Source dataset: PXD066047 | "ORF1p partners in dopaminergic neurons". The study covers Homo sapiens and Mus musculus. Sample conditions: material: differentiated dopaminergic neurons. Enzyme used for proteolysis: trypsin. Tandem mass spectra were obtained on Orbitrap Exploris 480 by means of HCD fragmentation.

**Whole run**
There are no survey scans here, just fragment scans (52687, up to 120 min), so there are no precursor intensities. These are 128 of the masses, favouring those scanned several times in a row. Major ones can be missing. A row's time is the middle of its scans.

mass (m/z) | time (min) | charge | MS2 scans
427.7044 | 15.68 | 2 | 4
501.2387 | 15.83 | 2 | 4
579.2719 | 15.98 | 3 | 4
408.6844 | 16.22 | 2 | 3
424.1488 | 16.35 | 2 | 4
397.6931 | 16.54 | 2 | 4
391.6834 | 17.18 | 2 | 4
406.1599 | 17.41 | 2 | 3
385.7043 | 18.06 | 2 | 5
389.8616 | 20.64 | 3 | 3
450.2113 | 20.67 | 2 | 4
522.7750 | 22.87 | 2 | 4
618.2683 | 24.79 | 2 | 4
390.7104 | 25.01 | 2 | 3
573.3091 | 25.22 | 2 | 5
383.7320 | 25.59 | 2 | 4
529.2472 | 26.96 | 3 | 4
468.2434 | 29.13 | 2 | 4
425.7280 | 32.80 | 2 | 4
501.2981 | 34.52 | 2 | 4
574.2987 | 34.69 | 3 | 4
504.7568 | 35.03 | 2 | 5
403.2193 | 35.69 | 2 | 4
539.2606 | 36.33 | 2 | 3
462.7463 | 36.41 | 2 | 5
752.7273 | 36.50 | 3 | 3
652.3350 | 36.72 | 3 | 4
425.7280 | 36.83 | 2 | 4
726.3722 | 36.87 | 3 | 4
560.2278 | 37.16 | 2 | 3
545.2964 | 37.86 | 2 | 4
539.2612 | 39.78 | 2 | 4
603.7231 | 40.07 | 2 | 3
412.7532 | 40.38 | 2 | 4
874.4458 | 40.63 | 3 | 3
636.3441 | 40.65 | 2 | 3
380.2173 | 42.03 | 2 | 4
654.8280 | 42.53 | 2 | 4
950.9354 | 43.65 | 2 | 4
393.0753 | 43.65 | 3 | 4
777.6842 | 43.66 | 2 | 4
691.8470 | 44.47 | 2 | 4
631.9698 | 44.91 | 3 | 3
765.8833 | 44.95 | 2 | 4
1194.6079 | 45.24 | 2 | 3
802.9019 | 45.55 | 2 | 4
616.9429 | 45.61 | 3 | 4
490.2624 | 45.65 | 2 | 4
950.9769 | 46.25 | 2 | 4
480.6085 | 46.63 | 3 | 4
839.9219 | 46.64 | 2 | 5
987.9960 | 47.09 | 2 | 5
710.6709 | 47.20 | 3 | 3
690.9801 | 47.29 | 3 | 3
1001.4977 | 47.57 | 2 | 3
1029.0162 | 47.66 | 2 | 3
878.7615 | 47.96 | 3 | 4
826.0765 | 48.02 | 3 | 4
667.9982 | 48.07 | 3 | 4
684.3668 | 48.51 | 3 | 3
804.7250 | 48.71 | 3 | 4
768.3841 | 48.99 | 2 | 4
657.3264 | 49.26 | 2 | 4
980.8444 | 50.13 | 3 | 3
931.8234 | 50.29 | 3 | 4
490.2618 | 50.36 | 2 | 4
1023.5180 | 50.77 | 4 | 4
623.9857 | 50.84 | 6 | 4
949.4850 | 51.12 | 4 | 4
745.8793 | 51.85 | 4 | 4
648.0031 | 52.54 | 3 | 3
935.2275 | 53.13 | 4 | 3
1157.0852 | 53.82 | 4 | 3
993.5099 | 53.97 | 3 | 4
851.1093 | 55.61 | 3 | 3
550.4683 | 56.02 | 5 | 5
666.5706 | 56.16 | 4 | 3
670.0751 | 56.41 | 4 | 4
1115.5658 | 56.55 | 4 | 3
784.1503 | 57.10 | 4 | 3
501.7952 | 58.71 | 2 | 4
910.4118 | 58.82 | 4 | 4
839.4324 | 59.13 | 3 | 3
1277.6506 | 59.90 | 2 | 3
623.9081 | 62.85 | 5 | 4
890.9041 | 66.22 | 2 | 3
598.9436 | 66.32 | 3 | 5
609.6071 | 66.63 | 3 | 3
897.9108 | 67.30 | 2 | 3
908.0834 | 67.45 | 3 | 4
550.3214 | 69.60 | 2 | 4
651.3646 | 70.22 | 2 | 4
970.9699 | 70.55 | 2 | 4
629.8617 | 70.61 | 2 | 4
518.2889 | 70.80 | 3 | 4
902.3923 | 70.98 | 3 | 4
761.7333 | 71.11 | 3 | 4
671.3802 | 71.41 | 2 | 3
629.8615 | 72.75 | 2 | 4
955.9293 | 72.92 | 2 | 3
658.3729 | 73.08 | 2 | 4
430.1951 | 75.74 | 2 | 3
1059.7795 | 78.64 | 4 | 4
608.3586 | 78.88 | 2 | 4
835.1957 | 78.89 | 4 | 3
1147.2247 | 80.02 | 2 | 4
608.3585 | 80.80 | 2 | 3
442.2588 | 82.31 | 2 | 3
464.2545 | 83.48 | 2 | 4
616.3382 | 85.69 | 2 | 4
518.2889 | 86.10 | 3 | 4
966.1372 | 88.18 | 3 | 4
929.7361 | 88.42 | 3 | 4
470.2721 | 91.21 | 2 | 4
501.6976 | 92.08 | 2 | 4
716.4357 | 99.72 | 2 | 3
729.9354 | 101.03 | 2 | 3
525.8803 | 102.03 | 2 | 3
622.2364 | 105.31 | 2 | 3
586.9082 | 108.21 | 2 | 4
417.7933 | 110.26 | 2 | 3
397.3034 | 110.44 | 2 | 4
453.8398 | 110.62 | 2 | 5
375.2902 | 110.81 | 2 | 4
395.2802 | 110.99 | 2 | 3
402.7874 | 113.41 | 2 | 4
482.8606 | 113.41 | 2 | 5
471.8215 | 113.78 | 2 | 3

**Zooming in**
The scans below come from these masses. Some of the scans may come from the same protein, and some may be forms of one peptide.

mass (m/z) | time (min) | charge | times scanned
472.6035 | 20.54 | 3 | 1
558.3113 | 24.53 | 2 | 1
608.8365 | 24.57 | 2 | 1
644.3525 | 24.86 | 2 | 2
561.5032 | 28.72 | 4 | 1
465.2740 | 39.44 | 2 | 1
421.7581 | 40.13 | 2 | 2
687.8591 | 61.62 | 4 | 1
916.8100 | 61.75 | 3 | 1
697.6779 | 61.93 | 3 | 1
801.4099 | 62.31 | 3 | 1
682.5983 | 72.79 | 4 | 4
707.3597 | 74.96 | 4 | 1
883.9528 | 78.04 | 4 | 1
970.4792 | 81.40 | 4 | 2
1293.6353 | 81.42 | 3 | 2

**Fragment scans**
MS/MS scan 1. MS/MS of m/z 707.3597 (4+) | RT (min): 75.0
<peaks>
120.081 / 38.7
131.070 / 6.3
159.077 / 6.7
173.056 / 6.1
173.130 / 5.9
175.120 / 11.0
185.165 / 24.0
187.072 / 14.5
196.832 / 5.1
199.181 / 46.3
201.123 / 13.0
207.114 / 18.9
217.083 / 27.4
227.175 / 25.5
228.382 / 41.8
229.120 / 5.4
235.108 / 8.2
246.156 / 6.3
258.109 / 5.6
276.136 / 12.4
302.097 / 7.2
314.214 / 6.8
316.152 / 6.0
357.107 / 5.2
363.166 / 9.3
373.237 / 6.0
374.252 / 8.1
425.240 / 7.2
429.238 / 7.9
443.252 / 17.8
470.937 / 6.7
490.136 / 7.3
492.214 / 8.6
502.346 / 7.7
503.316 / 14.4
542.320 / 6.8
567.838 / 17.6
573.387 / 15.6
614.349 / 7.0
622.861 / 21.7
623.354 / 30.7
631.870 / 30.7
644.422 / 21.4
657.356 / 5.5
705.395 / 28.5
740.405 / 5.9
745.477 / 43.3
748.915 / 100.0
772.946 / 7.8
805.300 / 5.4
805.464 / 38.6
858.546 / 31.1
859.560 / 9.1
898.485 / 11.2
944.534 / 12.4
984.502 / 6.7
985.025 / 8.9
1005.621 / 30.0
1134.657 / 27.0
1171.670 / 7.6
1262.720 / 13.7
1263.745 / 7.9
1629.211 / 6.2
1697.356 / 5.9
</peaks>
Assigned peaks: 175.120 is y1+, 246.156 is y2+, 374.252 is y3+, 502.346 is y4+, 573.387 is y5+, 644.422 is y6+, 745.477 is y7+, 373.237 is y7++, 858.546 is y8+, 1005.621 is y9+, 503.316 is y9++, 1134.657 is y10+, 567.838 is y10++, 1262.720 is y11+, 631.870 is y11++, 705.395 is y12++, 748.915 is y13++, 805.464 is y14++, 898.485 is y16++, 984.502 is y18++, 227.175 is b2+, 443.252 is b4+, 542.320 is b5+, 657.356 is b6+, 622.861 is y11-H2O++, 623.354 is y11-NH3++, 740.405 is y13-NH3++, 425.240 is b4-H2O+, 199.181 is a2+, 159.077 is int. GE-CO, 173.056 is int. DG, 173.130 is int. IS-CO, 187.072 is int. GE, 201.123 is int. IS, 207.114 is int. SF-CO, 217.083 is int. SE, 229.120 is int. EV, 235.108 is int. SF, 258.109 is int. QE, 276.136 is int. FQ, 302.097 is int. DGE, 316.152 is int. SEV, 363.166 is int. SFQ, 429.238 is int. ISEV, 120.081 is imm. F
First choice: LISEVDSDGDGEISFQEFLTAAKKAR (0.99)

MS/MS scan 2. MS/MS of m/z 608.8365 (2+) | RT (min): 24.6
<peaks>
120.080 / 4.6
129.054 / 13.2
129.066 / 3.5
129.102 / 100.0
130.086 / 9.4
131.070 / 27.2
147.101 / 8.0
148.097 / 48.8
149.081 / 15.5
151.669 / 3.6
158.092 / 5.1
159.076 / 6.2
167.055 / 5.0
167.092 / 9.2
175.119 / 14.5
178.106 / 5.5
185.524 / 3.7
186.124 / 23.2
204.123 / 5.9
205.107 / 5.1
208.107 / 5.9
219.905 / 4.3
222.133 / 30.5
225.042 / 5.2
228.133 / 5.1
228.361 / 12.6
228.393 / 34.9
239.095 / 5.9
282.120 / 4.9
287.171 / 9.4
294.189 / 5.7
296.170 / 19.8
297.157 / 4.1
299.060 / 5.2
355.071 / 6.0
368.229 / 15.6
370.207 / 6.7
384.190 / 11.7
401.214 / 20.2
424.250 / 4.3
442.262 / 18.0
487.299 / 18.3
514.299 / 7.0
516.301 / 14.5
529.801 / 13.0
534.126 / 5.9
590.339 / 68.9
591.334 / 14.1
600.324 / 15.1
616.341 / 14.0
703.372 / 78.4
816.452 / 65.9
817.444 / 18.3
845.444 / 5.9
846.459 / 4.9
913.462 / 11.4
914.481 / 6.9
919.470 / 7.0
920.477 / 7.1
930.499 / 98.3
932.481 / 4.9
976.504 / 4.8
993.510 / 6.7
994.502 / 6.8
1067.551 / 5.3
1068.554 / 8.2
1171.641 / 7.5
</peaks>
Assigned peaks: 175.119 is y1+, 487.299 is y4+, 616.341 is y5+, 703.372 is y6+, 816.452 is y7+, 930.499 is y8+, 529.801 is y9++, 159.076 is b2+, 287.171 is b3+, 401.214 is b4+, 514.299 is b5+, 158.092 is y1-NH3+, 384.190 is b4-NH3+, 600.324 is prec-NH3++
First choice: TGKNLSEAQLR (0.99)

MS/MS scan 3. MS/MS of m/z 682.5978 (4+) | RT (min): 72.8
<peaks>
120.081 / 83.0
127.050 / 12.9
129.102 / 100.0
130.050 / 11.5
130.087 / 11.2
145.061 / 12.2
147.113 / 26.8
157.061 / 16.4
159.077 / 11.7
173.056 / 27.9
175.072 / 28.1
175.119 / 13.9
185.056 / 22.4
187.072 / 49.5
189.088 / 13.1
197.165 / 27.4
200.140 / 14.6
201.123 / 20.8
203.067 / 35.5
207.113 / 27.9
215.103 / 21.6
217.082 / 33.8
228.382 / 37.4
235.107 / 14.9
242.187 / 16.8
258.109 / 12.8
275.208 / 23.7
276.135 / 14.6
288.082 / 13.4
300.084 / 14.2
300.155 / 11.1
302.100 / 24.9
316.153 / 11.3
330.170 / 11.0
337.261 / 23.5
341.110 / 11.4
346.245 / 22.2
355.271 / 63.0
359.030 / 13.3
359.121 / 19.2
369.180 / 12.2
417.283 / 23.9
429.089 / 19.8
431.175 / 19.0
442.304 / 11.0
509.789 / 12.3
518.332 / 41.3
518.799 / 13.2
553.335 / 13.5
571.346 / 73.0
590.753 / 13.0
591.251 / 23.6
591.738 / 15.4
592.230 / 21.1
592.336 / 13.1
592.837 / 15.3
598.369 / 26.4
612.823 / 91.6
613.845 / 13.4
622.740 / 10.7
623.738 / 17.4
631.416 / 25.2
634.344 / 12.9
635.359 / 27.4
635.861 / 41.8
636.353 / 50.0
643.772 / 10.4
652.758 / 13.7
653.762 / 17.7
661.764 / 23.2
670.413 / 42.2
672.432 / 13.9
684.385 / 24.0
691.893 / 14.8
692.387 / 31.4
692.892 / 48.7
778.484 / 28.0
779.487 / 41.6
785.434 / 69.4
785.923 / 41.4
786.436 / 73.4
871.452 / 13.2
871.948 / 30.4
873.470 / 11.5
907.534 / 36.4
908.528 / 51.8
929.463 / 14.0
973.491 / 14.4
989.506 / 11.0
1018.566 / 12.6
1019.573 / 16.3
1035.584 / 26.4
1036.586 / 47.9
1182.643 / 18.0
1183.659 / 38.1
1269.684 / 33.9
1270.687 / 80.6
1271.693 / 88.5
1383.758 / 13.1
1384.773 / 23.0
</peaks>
Assigned peaks: 147.113 is y1+, 275.208 is y2+, 346.245 is y3+, 417.283 is y4+, 518.332 is y5+, 631.416 is y6+, 778.484 is y7+, 907.534 is y8+, 1035.584 is y9+, 1182.643 is y10+, 1269.684 is y11+, 691.893 is y12++, 242.187 is b2+, 355.271 is b3+, 442.304 is b4+, 571.346 is b5+, 670.413 is b6+, 785.434 is b7+, 129.102 is y1-H2O+, 130.087 is y1-NH3+, 1018.566 is y9-NH3+, 337.261 is b3-H2O+, 553.335 is b5-H2O+, 288.082 is int. DGD, 300.155 is int. GEI, 302.100 is int. DGE, 316.153 is int. SEV, 359.121 is int. GDGE, 431.175 is int. SEVD, 120.081 is imm. F
First choice: KLISEVDSDGDGEISFQEFLTAAKK (0.99)

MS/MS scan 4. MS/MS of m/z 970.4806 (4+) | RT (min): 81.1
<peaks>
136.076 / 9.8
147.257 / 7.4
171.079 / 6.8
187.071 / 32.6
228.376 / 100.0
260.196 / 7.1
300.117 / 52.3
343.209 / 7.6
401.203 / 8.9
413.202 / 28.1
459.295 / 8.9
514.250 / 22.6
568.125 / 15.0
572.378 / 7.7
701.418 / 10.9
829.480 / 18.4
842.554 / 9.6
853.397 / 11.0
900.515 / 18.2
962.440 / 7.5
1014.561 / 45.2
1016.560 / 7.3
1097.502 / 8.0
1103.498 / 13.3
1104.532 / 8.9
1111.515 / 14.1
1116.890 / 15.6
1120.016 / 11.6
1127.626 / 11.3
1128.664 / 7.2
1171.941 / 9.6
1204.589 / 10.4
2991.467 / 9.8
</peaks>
Assigned peaks: 260.196 is y2+, 459.295 is y5+, 572.378 is y6+, 701.418 is y7+, 829.480 is y8+, 900.515 is y9+, 1014.561 is y10+, 1127.626 is y11+, 171.079 is b2+, 300.117 is b3+, 413.202 is b4+, 514.250 is b5+, 187.071 is int. GE, 401.203 is int. GELT, 136.076 is imm. Y
First choice: [+42.0106]-AGELTPEEEAQYKKAFSAVDTDGNGTINAQELGAALK (0.90)

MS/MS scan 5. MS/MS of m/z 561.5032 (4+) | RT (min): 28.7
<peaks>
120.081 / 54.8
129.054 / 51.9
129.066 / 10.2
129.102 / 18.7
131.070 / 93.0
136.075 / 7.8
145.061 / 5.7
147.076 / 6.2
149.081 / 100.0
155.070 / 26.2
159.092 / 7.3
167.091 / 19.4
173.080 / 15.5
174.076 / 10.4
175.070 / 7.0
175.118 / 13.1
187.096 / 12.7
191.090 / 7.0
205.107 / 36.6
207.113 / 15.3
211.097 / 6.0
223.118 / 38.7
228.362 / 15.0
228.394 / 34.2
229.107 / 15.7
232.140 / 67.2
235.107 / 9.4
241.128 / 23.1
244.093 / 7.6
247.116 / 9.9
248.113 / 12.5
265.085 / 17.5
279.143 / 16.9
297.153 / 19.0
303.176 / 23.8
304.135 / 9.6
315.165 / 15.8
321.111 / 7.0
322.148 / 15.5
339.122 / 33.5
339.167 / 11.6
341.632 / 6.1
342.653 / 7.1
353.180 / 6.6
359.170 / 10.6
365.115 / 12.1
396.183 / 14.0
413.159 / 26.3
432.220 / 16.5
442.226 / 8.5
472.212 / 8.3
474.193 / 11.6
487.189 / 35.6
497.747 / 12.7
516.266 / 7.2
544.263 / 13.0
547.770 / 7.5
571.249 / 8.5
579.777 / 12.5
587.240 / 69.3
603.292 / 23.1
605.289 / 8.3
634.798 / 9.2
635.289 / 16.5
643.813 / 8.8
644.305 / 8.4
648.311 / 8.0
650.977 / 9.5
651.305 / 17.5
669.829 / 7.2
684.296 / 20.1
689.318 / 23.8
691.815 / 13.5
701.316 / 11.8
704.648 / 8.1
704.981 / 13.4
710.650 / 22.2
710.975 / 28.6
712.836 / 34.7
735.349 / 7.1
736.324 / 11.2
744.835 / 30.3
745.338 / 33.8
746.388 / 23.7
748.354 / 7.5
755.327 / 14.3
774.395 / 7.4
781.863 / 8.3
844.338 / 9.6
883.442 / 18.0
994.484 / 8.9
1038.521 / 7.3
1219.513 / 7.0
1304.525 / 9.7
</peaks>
Assigned peaks: 175.118 is y1+, 303.176 is y2+, 432.220 is y3+, 746.388 is y5+, 883.442 is y6+, 442.226 is y6++, 579.777 is y8++, 643.813 is y9++, 701.316 is y10++, 744.835 is y11++, 710.650 is y17+++, 472.212 is b4+, 587.240 is b5+, 684.296 is b6+, 342.653 is b6++, 755.327 is b7+, 994.484 is y7-NH3+, 497.747 is y7-NH3++, 634.798 is y9-H2O++, 635.289 is y9-NH3++, 712.836 is y11-CH4SO++, 736.324 is y11-NH3++, 413.159 is int. M[+15.9949]QH, 474.193 is int. DSRD, 159.092 is imm. W, 745.338 is y11++ isotope
First choice: [+42.0106]-ADSRDPASDQM[+15.9949]QHWKEQR (0.99)

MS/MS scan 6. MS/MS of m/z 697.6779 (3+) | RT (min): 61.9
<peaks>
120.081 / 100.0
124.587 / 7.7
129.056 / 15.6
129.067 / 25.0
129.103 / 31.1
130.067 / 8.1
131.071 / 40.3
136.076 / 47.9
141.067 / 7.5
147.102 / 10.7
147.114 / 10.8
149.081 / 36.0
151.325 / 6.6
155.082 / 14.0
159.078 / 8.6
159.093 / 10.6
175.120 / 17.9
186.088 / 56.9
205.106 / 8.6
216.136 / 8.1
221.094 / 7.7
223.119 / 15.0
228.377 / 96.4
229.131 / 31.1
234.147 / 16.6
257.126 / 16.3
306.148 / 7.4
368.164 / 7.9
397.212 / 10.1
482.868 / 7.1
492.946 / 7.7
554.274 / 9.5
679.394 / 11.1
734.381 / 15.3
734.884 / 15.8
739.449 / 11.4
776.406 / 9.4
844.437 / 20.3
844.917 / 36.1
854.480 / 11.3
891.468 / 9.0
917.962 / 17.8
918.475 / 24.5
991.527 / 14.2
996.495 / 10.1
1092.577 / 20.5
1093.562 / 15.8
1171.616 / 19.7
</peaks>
Assigned peaks: 147.114 is y1+, 234.147 is y2+, 397.212 is y3+, 739.449 is y6+, 991.527 is y8+, 1092.577 is y9+, 734.381 is y12++, 917.962 is y15++, 129.067 is b2+, 186.088 is b3+, 257.126 is b4+, 129.103 is y1-H2O+, 216.136 is y2-H2O+, 229.131 is a4+, 221.094 is int. GY, 368.164 is int. FGY, 120.081 is imm. F, 136.076 is imm. Y, 734.884 is y12++ isotope
First choice: GAGAFGYFEVTHDITKYSK (0.99)

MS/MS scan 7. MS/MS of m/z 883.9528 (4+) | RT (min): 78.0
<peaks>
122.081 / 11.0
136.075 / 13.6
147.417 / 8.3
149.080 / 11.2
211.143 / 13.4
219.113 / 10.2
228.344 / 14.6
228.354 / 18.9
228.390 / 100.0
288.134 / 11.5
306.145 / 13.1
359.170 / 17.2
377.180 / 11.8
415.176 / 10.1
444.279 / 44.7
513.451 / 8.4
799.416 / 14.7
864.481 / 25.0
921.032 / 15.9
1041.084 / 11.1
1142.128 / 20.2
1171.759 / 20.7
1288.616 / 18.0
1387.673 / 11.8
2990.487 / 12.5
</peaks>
Assigned peaks: 864.481 is y17++, 921.032 is y18++, 1142.128 is y22++, 219.113 is b2+, 306.145 is b3+, 377.180 is b4+, 1041.084 is y20-NH3++, 288.134 is b3-H2O+, 359.170 is b4-H2O+
First choice: AFSAVDTDGN[+0.9840]GTINAQELGAALKATGKNLSEAQLR (0.60)

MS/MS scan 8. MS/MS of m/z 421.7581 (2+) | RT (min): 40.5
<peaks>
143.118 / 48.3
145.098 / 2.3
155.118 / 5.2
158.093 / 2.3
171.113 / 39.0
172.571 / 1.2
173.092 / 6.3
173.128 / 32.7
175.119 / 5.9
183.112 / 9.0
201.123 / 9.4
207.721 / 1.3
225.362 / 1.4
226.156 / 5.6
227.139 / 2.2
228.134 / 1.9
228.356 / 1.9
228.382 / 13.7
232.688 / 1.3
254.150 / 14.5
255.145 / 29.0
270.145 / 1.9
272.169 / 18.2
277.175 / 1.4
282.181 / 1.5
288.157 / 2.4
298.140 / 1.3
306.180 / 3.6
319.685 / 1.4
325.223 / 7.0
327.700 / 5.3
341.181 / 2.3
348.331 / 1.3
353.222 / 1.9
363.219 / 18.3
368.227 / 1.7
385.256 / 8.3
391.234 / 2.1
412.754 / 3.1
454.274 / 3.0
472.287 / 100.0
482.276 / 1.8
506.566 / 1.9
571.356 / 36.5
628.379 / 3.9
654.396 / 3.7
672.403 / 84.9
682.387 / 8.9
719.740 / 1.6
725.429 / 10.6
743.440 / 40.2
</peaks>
Assigned peaks: 175.119 is y1+, 272.169 is y2+, 385.256 is y3+, 472.287 is y4+, 672.403 is y6+, 743.440 is y7+, 171.113 is b2+, 158.093 is y1-NH3+, 255.145 is y2-NH3+, 368.227 is y3-NH3+, 454.274 is y4-H2O+, 228.134 is y4-NH3++, 277.175 is y5-H2O++, 654.396 is y6-H2O+, 327.700 is y6-H2O++, 725.429 is y7-H2O+, 363.219 is y7-H2O++, 254.150 is b3-H2O+, 353.222 is b4-H2O+, 143.118 is a2+, 412.754 is prec-H2O++, 145.098 is int. AT-CO, 173.092 is int. AT, 173.128 is int. TV-CO, 183.112 is int. TV-H2O, 201.123 is int. TV, 270.145 is int. TVS-H2O, 288.157 is int. TVS
First choice: VATVSLPR (0.99)

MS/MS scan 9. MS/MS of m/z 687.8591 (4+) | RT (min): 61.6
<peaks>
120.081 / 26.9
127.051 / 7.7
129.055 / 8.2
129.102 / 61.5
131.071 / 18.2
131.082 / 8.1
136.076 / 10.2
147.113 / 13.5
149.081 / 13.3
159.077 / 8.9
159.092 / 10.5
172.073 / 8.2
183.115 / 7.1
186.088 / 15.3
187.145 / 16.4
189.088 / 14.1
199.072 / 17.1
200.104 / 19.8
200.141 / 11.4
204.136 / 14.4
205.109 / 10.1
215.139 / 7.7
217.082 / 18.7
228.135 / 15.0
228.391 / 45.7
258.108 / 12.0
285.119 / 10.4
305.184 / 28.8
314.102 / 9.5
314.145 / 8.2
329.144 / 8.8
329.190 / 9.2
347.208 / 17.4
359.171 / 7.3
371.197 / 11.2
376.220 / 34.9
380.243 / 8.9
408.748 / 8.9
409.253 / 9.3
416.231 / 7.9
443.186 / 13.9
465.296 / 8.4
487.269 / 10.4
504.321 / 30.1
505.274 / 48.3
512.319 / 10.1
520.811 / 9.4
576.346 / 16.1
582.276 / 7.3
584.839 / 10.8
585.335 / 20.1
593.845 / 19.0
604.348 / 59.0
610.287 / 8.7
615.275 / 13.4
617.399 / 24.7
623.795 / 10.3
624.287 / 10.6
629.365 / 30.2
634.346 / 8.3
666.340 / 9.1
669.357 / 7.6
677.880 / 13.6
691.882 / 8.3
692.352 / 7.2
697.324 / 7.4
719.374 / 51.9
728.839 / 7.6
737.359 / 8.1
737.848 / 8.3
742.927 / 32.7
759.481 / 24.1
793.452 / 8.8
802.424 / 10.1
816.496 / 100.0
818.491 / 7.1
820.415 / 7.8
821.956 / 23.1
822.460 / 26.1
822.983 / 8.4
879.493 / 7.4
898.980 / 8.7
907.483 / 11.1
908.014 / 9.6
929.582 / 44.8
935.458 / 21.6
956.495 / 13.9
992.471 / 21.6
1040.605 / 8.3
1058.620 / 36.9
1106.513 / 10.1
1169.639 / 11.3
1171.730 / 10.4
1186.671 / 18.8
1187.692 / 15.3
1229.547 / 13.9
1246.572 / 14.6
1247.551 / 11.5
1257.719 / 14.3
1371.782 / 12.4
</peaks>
Assigned peaks: 147.113 is y1+, 204.136 is y2+, 305.184 is y3+, 376.220 is y4+, 504.321 is y5+, 617.399 is y6+, 759.481 is y8+, 380.243 is y8++, 816.496 is y9+, 408.748 is y9++, 929.582 is y10+, 465.296 is y10++, 1058.620 is y11+, 1186.671 is y12+, 593.845 is y12++, 1257.719 is y13+, 629.365 is y13++, 1371.782 is y14+, 742.927 is y15++, 793.452 is y16++, 821.956 is y17++, 907.483 is y19++, 200.141 is b2+, 347.208 is b3+, 505.274 is b5+, 604.348 is b6+, 719.374 is b7+, 820.415 is b8+, 935.458 is b9+, 992.471 is b10+, 1106.513 is b11+, 582.276 is b12++, 129.102 is y1-H2O+, 1040.605 is y11-H2O+, 520.811 is y11-H2O++, 1169.639 is y12-NH3+, 584.839 is y12-H2O++, 585.335 is y12-NH3++, 677.880 is y14-NH3++, 898.980 is y19-NH3++, 956.495 is y20-NH3++, 183.115 is b2-NH3+, 416.231 is b4-H2O+, 487.269 is b5-H2O+, 802.424 is b8-H2O+, 1246.572 is b13-H2O+, 1247.551 is b13-NH3+, 623.795 is b13-H2O++, 624.287 is b13-NH3++, 737.359 is b15-H2O++, 737.848 is b15-NH3++, 131.082 is int. SA-CO, 159.077 is int. SA, 172.073 is int. GN, 186.088 is int. NA, 187.145 is int. TI-CO, 189.088 is int. DT-CO, 199.072 is int. DT-H2O, 200.104 is int. AQ, 215.139 is int. TI, 217.082 is int. DT, 228.135 is int. IN, 258.108 is int. QE, 314.145 is int. NAQ, 329.144 is int. AQE, 371.197 is int. QEL, 443.186 is int. NAQE, 120.081 is imm. F, 409.253 is y9++ isotope, 822.460 is y17++ isotope
First choice: KAFSAVDTDGNGTINAQELGAALKATGK (0.99)

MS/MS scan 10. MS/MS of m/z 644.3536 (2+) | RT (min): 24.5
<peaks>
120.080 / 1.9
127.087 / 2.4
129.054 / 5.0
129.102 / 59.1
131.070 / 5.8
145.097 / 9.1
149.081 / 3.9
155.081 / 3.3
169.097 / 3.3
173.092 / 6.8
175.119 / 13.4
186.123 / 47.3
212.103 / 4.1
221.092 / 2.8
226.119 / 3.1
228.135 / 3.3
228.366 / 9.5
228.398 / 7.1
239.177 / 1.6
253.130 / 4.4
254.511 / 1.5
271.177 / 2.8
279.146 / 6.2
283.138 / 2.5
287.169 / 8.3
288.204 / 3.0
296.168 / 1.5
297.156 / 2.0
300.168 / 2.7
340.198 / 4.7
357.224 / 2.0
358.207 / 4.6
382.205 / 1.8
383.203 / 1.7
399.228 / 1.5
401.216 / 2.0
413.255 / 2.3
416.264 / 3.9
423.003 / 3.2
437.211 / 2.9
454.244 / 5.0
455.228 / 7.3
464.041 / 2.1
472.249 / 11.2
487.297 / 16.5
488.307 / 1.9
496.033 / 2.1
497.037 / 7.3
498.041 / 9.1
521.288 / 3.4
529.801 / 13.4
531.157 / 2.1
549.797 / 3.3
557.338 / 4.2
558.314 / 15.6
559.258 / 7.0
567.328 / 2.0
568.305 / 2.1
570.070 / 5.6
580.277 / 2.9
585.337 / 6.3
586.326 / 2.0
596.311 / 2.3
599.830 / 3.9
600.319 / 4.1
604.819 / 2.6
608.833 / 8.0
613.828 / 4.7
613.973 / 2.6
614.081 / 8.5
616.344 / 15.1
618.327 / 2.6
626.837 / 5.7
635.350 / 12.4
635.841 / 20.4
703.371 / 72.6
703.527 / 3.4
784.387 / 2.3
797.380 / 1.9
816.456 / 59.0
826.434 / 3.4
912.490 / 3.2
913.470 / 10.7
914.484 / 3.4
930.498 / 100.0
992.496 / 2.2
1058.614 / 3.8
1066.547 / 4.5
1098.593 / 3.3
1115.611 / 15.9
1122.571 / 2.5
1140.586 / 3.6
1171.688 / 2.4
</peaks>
Compared with scan 2, this peptide measures about 71.03 Da heavier. Recurring here: scan 2's y1+, y4+, y5+, y6+, y7+, y8+ and y9++. Shifted by that mass: scan 2's b3+ to 358.207 (b4+ here), b4+ to 472.249 (b5+ here), b5+ to 585.337 (b6+ here).
Assigned peaks: 175.119 is y1+, 288.204 is y2+, 416.264 is y3+, 487.297 is y4+, 616.344 is y5+, 703.371 is y6+, 816.456 is y7+, 930.498 is y8+, 1058.614 is y9+, 529.801 is y9++, 1115.611 is y10+, 558.314 is y10++, 608.833 is y11++, 173.092 is b2+, 358.207 is b4+, 472.249 is b5+, 585.337 is b6+, 401.216 is b8++, 271.177 is y2-NH3+, 399.228 is y3-NH3+, 912.490 is y8-H2O+, 913.470 is y8-NH3+, 521.288 is y9-NH3++, 1098.593 is y10-NH3+, 549.797 is y10-NH3++, 599.830 is y11-H2O++, 600.319 is y11-NH3++, 155.081 is b2-H2O+, 212.103 is b3-H2O+, 340.198 is b4-H2O+, 454.244 is b5-H2O+, 455.228 is b5-NH3+, 567.328 is b6-H2O+, 568.305 is b6-NH3+, 784.387 is b8-NH3+, 145.097 is a2+, 557.338 is a6+, 635.350 is prec-H2O++, 635.841 is prec-NH3++, 186.123 is int. GK, 228.135 is int. NL, 287.169 is int. TGK, 300.168 is int. GKN
First choice: ATGKNLSEAQLR (0.99)

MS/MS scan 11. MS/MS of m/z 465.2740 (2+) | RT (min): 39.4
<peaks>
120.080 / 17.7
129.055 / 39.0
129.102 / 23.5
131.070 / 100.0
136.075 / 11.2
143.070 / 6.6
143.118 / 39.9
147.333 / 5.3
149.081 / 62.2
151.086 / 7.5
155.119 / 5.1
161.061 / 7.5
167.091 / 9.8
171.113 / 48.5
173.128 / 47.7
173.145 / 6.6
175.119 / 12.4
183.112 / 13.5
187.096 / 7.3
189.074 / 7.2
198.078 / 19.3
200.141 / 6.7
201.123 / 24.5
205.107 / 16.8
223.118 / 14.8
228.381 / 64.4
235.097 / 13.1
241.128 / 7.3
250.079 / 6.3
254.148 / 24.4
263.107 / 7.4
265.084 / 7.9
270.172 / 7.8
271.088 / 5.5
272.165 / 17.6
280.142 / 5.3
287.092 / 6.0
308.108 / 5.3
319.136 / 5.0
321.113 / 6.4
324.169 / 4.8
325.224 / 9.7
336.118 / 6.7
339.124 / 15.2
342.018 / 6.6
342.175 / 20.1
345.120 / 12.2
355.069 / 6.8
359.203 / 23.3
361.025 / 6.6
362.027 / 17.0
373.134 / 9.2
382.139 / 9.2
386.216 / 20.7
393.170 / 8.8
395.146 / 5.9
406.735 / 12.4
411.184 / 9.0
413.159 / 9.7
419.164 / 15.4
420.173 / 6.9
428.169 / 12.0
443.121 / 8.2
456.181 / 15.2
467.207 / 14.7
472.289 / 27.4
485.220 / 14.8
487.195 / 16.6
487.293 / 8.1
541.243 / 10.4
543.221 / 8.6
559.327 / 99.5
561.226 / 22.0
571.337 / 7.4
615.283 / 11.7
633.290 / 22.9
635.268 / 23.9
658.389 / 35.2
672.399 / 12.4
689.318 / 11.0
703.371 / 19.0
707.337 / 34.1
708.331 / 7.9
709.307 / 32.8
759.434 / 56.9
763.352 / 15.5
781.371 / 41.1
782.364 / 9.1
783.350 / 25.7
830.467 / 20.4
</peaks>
Compared with scan 8, this peptide measures about 87.03 Da heavier. Recurring here: scan 8's b2+. Shifted by that mass: that scan's y2+ to 359.203 (y3+ here), y3+ to 472.289 (y4+ here), y4+ to 559.327 (y5+ here), y6+ to 759.434 (y7+ here), y7+ to 830.467 (y8+ here).
Assigned peaks: 359.203 is y3+, 472.289 is y4+, 559.327 is y5+, 658.389 is y6+, 759.434 is y7+, 830.467 is y8+, 171.113 is b2+, 272.165 is b3+, 571.337 is b6+, 342.175 is y3-NH3+, 406.735 is y8-H2O++, 254.148 is b3-H2O+, 143.118 is a2+
First choice: VATVSLPRS (0.99)

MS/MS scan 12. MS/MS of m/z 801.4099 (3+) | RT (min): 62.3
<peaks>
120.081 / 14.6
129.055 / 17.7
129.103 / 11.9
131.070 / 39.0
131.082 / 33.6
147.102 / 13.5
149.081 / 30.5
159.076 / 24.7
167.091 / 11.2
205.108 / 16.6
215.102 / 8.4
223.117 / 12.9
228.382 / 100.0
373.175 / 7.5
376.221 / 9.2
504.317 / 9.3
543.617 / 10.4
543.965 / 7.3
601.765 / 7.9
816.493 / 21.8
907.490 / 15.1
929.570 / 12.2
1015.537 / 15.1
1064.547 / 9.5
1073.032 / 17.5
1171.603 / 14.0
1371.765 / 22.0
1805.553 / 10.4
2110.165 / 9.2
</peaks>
Against scan 9, the neutral mass is about 346.20 Da lighter. Recurring here: scan 9's y4+, y5+, y9+, y10+, y14+ and y19++. Shifted by that mass: scan 9's b5+ to 159.076 (b2+ here), b7+ to 373.175 (b4+ here).
Assigned peaks: 376.221 is y4+, 504.317 is y5+, 816.493 is y9+, 929.570 is y10+, 1371.765 is y14+, 907.490 is y19++, 1015.537 is y21++, 1073.032 is y22++, 159.076 is b2+, 373.175 is b4+, 129.103 is y1-H2O+, 1064.547 is y22-NH3++, 131.082 is a2+
First choice: SAVDTDGNGTINAQELGAALKATGK (0.90)

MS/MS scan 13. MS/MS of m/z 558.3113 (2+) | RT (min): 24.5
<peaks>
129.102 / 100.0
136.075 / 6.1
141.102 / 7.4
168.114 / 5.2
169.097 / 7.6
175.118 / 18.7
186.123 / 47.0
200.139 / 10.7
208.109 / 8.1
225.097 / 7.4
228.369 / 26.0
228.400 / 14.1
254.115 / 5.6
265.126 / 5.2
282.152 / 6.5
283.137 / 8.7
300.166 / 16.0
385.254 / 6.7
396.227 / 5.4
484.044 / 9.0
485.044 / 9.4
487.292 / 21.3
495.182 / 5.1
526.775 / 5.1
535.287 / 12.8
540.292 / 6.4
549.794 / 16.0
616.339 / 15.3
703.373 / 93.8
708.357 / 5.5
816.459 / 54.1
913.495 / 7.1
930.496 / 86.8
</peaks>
Compared with scan 2, this peptide measures about 101.05 Da lighter. Shared peaks include that scan's y1+, y4+, y5+, y6+, y7+ and y8+. Shifted by that mass: that scan's b3+ to 186.123 (b2+ here), b4+ to 300.166 (b3+ here).
Assigned peaks: 175.118 is y1+, 487.292 is y4+, 616.339 is y5+, 703.373 is y6+, 816.459 is y7+, 930.496 is y8+, 186.123 is b2+, 300.166 is b3+, 168.114 is b2-H2O+, 169.097 is b2-NH3+, 282.152 is b3-H2O+, 283.137 is b3-NH3+, 396.227 is b4-NH3+, 549.794 is prec-NH3++
First choice: GKNLSEAQLR (0.99)

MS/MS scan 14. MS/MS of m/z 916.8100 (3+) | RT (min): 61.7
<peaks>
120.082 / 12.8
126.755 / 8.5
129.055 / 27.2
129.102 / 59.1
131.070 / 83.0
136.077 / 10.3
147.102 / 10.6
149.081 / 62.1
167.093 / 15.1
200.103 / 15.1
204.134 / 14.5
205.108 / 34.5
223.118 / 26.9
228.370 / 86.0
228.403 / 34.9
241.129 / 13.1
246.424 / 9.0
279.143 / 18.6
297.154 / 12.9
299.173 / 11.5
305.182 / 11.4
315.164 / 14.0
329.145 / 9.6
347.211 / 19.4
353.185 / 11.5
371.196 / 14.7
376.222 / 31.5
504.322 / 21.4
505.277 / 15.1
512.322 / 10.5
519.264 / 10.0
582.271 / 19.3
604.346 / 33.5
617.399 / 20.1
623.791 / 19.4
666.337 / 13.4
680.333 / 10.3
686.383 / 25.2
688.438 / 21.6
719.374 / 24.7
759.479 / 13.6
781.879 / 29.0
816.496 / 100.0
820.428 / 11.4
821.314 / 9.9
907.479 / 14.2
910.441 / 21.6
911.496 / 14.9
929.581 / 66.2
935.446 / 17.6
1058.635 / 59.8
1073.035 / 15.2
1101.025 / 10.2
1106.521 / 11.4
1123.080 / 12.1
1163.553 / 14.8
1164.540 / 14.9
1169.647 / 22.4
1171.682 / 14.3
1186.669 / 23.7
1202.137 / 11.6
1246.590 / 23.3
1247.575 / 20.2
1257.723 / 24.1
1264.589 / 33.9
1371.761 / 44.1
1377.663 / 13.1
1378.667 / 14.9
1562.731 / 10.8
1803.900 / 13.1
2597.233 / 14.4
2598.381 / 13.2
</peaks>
Same neutral mass as scan 9, at another charge and at about the same time. Shared peaks include scan 9's y8+, y9+, y10+, y11+, y12+, y13+, y14+ and y19++.
Assigned peaks: 204.134 is y2+, 305.182 is y3+, 376.222 is y4+, 504.322 is y5+, 617.399 is y6+, 688.438 is y7+, 759.479 is y8+, 816.496 is y9+, 929.581 is y10+, 1058.635 is y11+, 1186.669 is y12+, 1257.723 is y13+, 1371.761 is y14+, 686.383 is y14++, 907.479 is y19++, 1073.035 is y22++, 347.211 is b3+, 505.277 is b5+, 604.346 is b6+, 719.374 is b7+, 820.428 is b8+, 935.446 is b9+, 1106.521 is b11+, 1163.553 is b12+, 582.271 is b12++, 1264.589 is b13+, 1377.663 is b14+, 1562.731 is b16+, 781.879 is b16++, 910.441 is b18++, 1123.080 is b23++, 129.102 is y1-H2O+, 1169.647 is y12-NH3+, 1246.590 is b13-H2O+, 1247.575 is b13-NH3+, 623.791 is b13-H2O++, 680.333 is b14-H2O++, 200.103 is int. AQ, 299.173 is int. INA, 329.145 is int. AQE, 353.185 is int. QEL-H2O, 371.196 is int. QEL, 120.082 is imm. F, 1378.667 is b14+ isotope
First choice: KAFSAVDTDGNGTINAQELGAALKATGK (0.99)

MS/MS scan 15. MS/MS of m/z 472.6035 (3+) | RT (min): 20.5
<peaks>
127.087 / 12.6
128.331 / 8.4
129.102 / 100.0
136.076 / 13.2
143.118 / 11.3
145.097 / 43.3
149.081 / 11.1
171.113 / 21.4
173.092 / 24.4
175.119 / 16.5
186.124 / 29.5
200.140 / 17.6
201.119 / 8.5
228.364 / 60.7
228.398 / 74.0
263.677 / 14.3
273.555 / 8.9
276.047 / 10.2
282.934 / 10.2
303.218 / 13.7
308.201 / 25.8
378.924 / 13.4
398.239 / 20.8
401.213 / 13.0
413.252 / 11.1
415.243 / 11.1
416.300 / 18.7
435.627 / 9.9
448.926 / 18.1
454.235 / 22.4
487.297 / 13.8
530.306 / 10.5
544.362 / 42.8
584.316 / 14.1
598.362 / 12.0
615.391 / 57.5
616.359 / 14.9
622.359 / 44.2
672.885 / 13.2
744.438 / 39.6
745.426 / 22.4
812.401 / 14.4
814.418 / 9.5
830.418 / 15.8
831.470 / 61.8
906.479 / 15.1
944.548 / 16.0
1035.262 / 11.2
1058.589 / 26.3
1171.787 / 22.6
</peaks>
Compared with scan 10, the neutral mass is about 128.10 Da heavier. Recurring here: scan 10's b2+ and b8++. Moved by the same mass: scan 10's y1+ to 303.218 (y2+ here), y2+ to 416.300 (y3+ here), y3+ to 544.362 (y4+ here), y4+ to 615.391 (y5+ here), y5+ to 744.438 (y6+ here).
Assigned peaks: 303.218 is y2+, 416.300 is y3+, 544.362 is y4+, 615.391 is y5+, 308.201 is y5++, 744.438 is y6+, 831.470 is y7+, 944.548 is y8+, 1058.589 is y9+, 622.359 is y11++, 415.243 is y11+++, 672.885 is y12++, 448.926 is y12+++, 173.092 is b2+, 401.213 is b8++, 129.102 is y1-H2O+, 200.140 is y3-NH3++, 598.362 is y5-NH3+, 454.235 is b5-H2O+, 145.097 is a2+, 186.124 is int. GK, 413.252 is int. GKNL
First choice: ATGKNLSEAQLRK (0.99)

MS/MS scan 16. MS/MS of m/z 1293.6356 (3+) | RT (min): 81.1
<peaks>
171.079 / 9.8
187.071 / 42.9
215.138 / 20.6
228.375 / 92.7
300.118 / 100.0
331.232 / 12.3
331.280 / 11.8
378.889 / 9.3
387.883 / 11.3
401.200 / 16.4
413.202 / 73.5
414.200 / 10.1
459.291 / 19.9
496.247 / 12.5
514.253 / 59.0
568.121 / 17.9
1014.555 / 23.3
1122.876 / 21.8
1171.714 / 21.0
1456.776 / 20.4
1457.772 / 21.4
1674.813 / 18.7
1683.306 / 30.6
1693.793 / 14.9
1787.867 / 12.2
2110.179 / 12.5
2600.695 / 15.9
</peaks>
Same neutral mass as scan 4, at another charge and at about the same time. Recurring here: that scan's b2+, b3+, b4+, b5+, y5+ and y10+.
Assigned peaks: 331.232 is y3+, 459.291 is y5+, 1014.555 is y10+, 1456.776 is y15+, 1787.867 is y18+, 1683.306 is y32++, 171.079 is b2+, 300.118 is b3+, 413.202 is b4+, 514.253 is b5+, 1674.813 is y32-NH3++, 496.247 is b5-H2O+, 187.071 is int. GE, 215.138 is int. LT, 401.200 is int. GELT, 1457.772 is y15+ isotope
First choice: [+42.0106]-AGELTPEEEAQYKKAFSAVDTDGNGTINAQELGAALK (0.90)

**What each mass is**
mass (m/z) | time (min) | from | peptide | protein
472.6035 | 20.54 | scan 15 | ATGKNLSEAQLRK | CALML5, a contaminant
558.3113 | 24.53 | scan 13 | GKNLSEAQLR | CALML5, a contaminant
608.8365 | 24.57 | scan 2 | TGKNLSEAQLR | CALML5, a contaminant
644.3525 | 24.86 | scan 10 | ATGKNLSEAQLR | CALML5, a contaminant
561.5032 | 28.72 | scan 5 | [+42.0106]-ADSRDPASDQM[+15.9949]QHWKEQR | CAT
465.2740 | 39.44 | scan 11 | VATVSLPRS | Trypsin (P00761) of Sus scrofa, a contaminant
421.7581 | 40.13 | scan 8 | VATVSLPR | Trypsin (P00761) of Sus scrofa, a contaminant
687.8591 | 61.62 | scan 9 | KAFSAVDTDGNGTINAQELGAALKATGK | CALML5, a contaminant
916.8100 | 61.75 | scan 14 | KAFSAVDTDGNGTINAQELGAALKATGK | CALML5, a contaminant
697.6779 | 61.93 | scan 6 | GAGAFGYFEVTHDITKYSK | CAT
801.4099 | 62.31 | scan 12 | SAVDTDGNGTINAQELGAALKATGK | CALML5, a contaminant
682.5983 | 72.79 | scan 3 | KLISEVDSDGDGEISFQEFLTAAKK | CALML5, a contaminant
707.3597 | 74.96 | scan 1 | LISEVDSDGDGEISFQEFLTAAKKAR | CALML5, a contaminant
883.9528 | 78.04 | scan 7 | AFSAVDTDGN[+0.9840]GTINAQELGAALKATGKNLSEAQLR (uncertain) | CALML5, a contaminant, if the peptide is right
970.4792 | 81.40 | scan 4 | [+42.0106]-AGELTPEEEAQYKKAFSAVDTDGNGTINAQELGAALK | CALML5, a contaminant
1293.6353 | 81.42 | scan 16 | [+42.0106]-AGELTPEEEAQYKKAFSAVDTDGNGTINAQELGAALK | CALML5, a contaminant

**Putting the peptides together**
- Scans 1, 2, 3, 4, 9, 10, 12, 13, 14, 15 and 16: 9 peptides of Calmodulin-like protein 5 (CALML5, Q9NZT1), a common contaminant. These scans cover residues 2-77 of its 146 residues. Scan 7 may belong here too.
- Scans 5 and 6: 2 peptides of Catalase (CAT, P04040). These scans cover residues 2-19 and 78-96 of its 527 residues.
- Scans 8 and 11: 2 peptides of Trypsin (P00761, Sus scrofa), a common contaminant. These scans cover residues 108-116 of its 231 residues.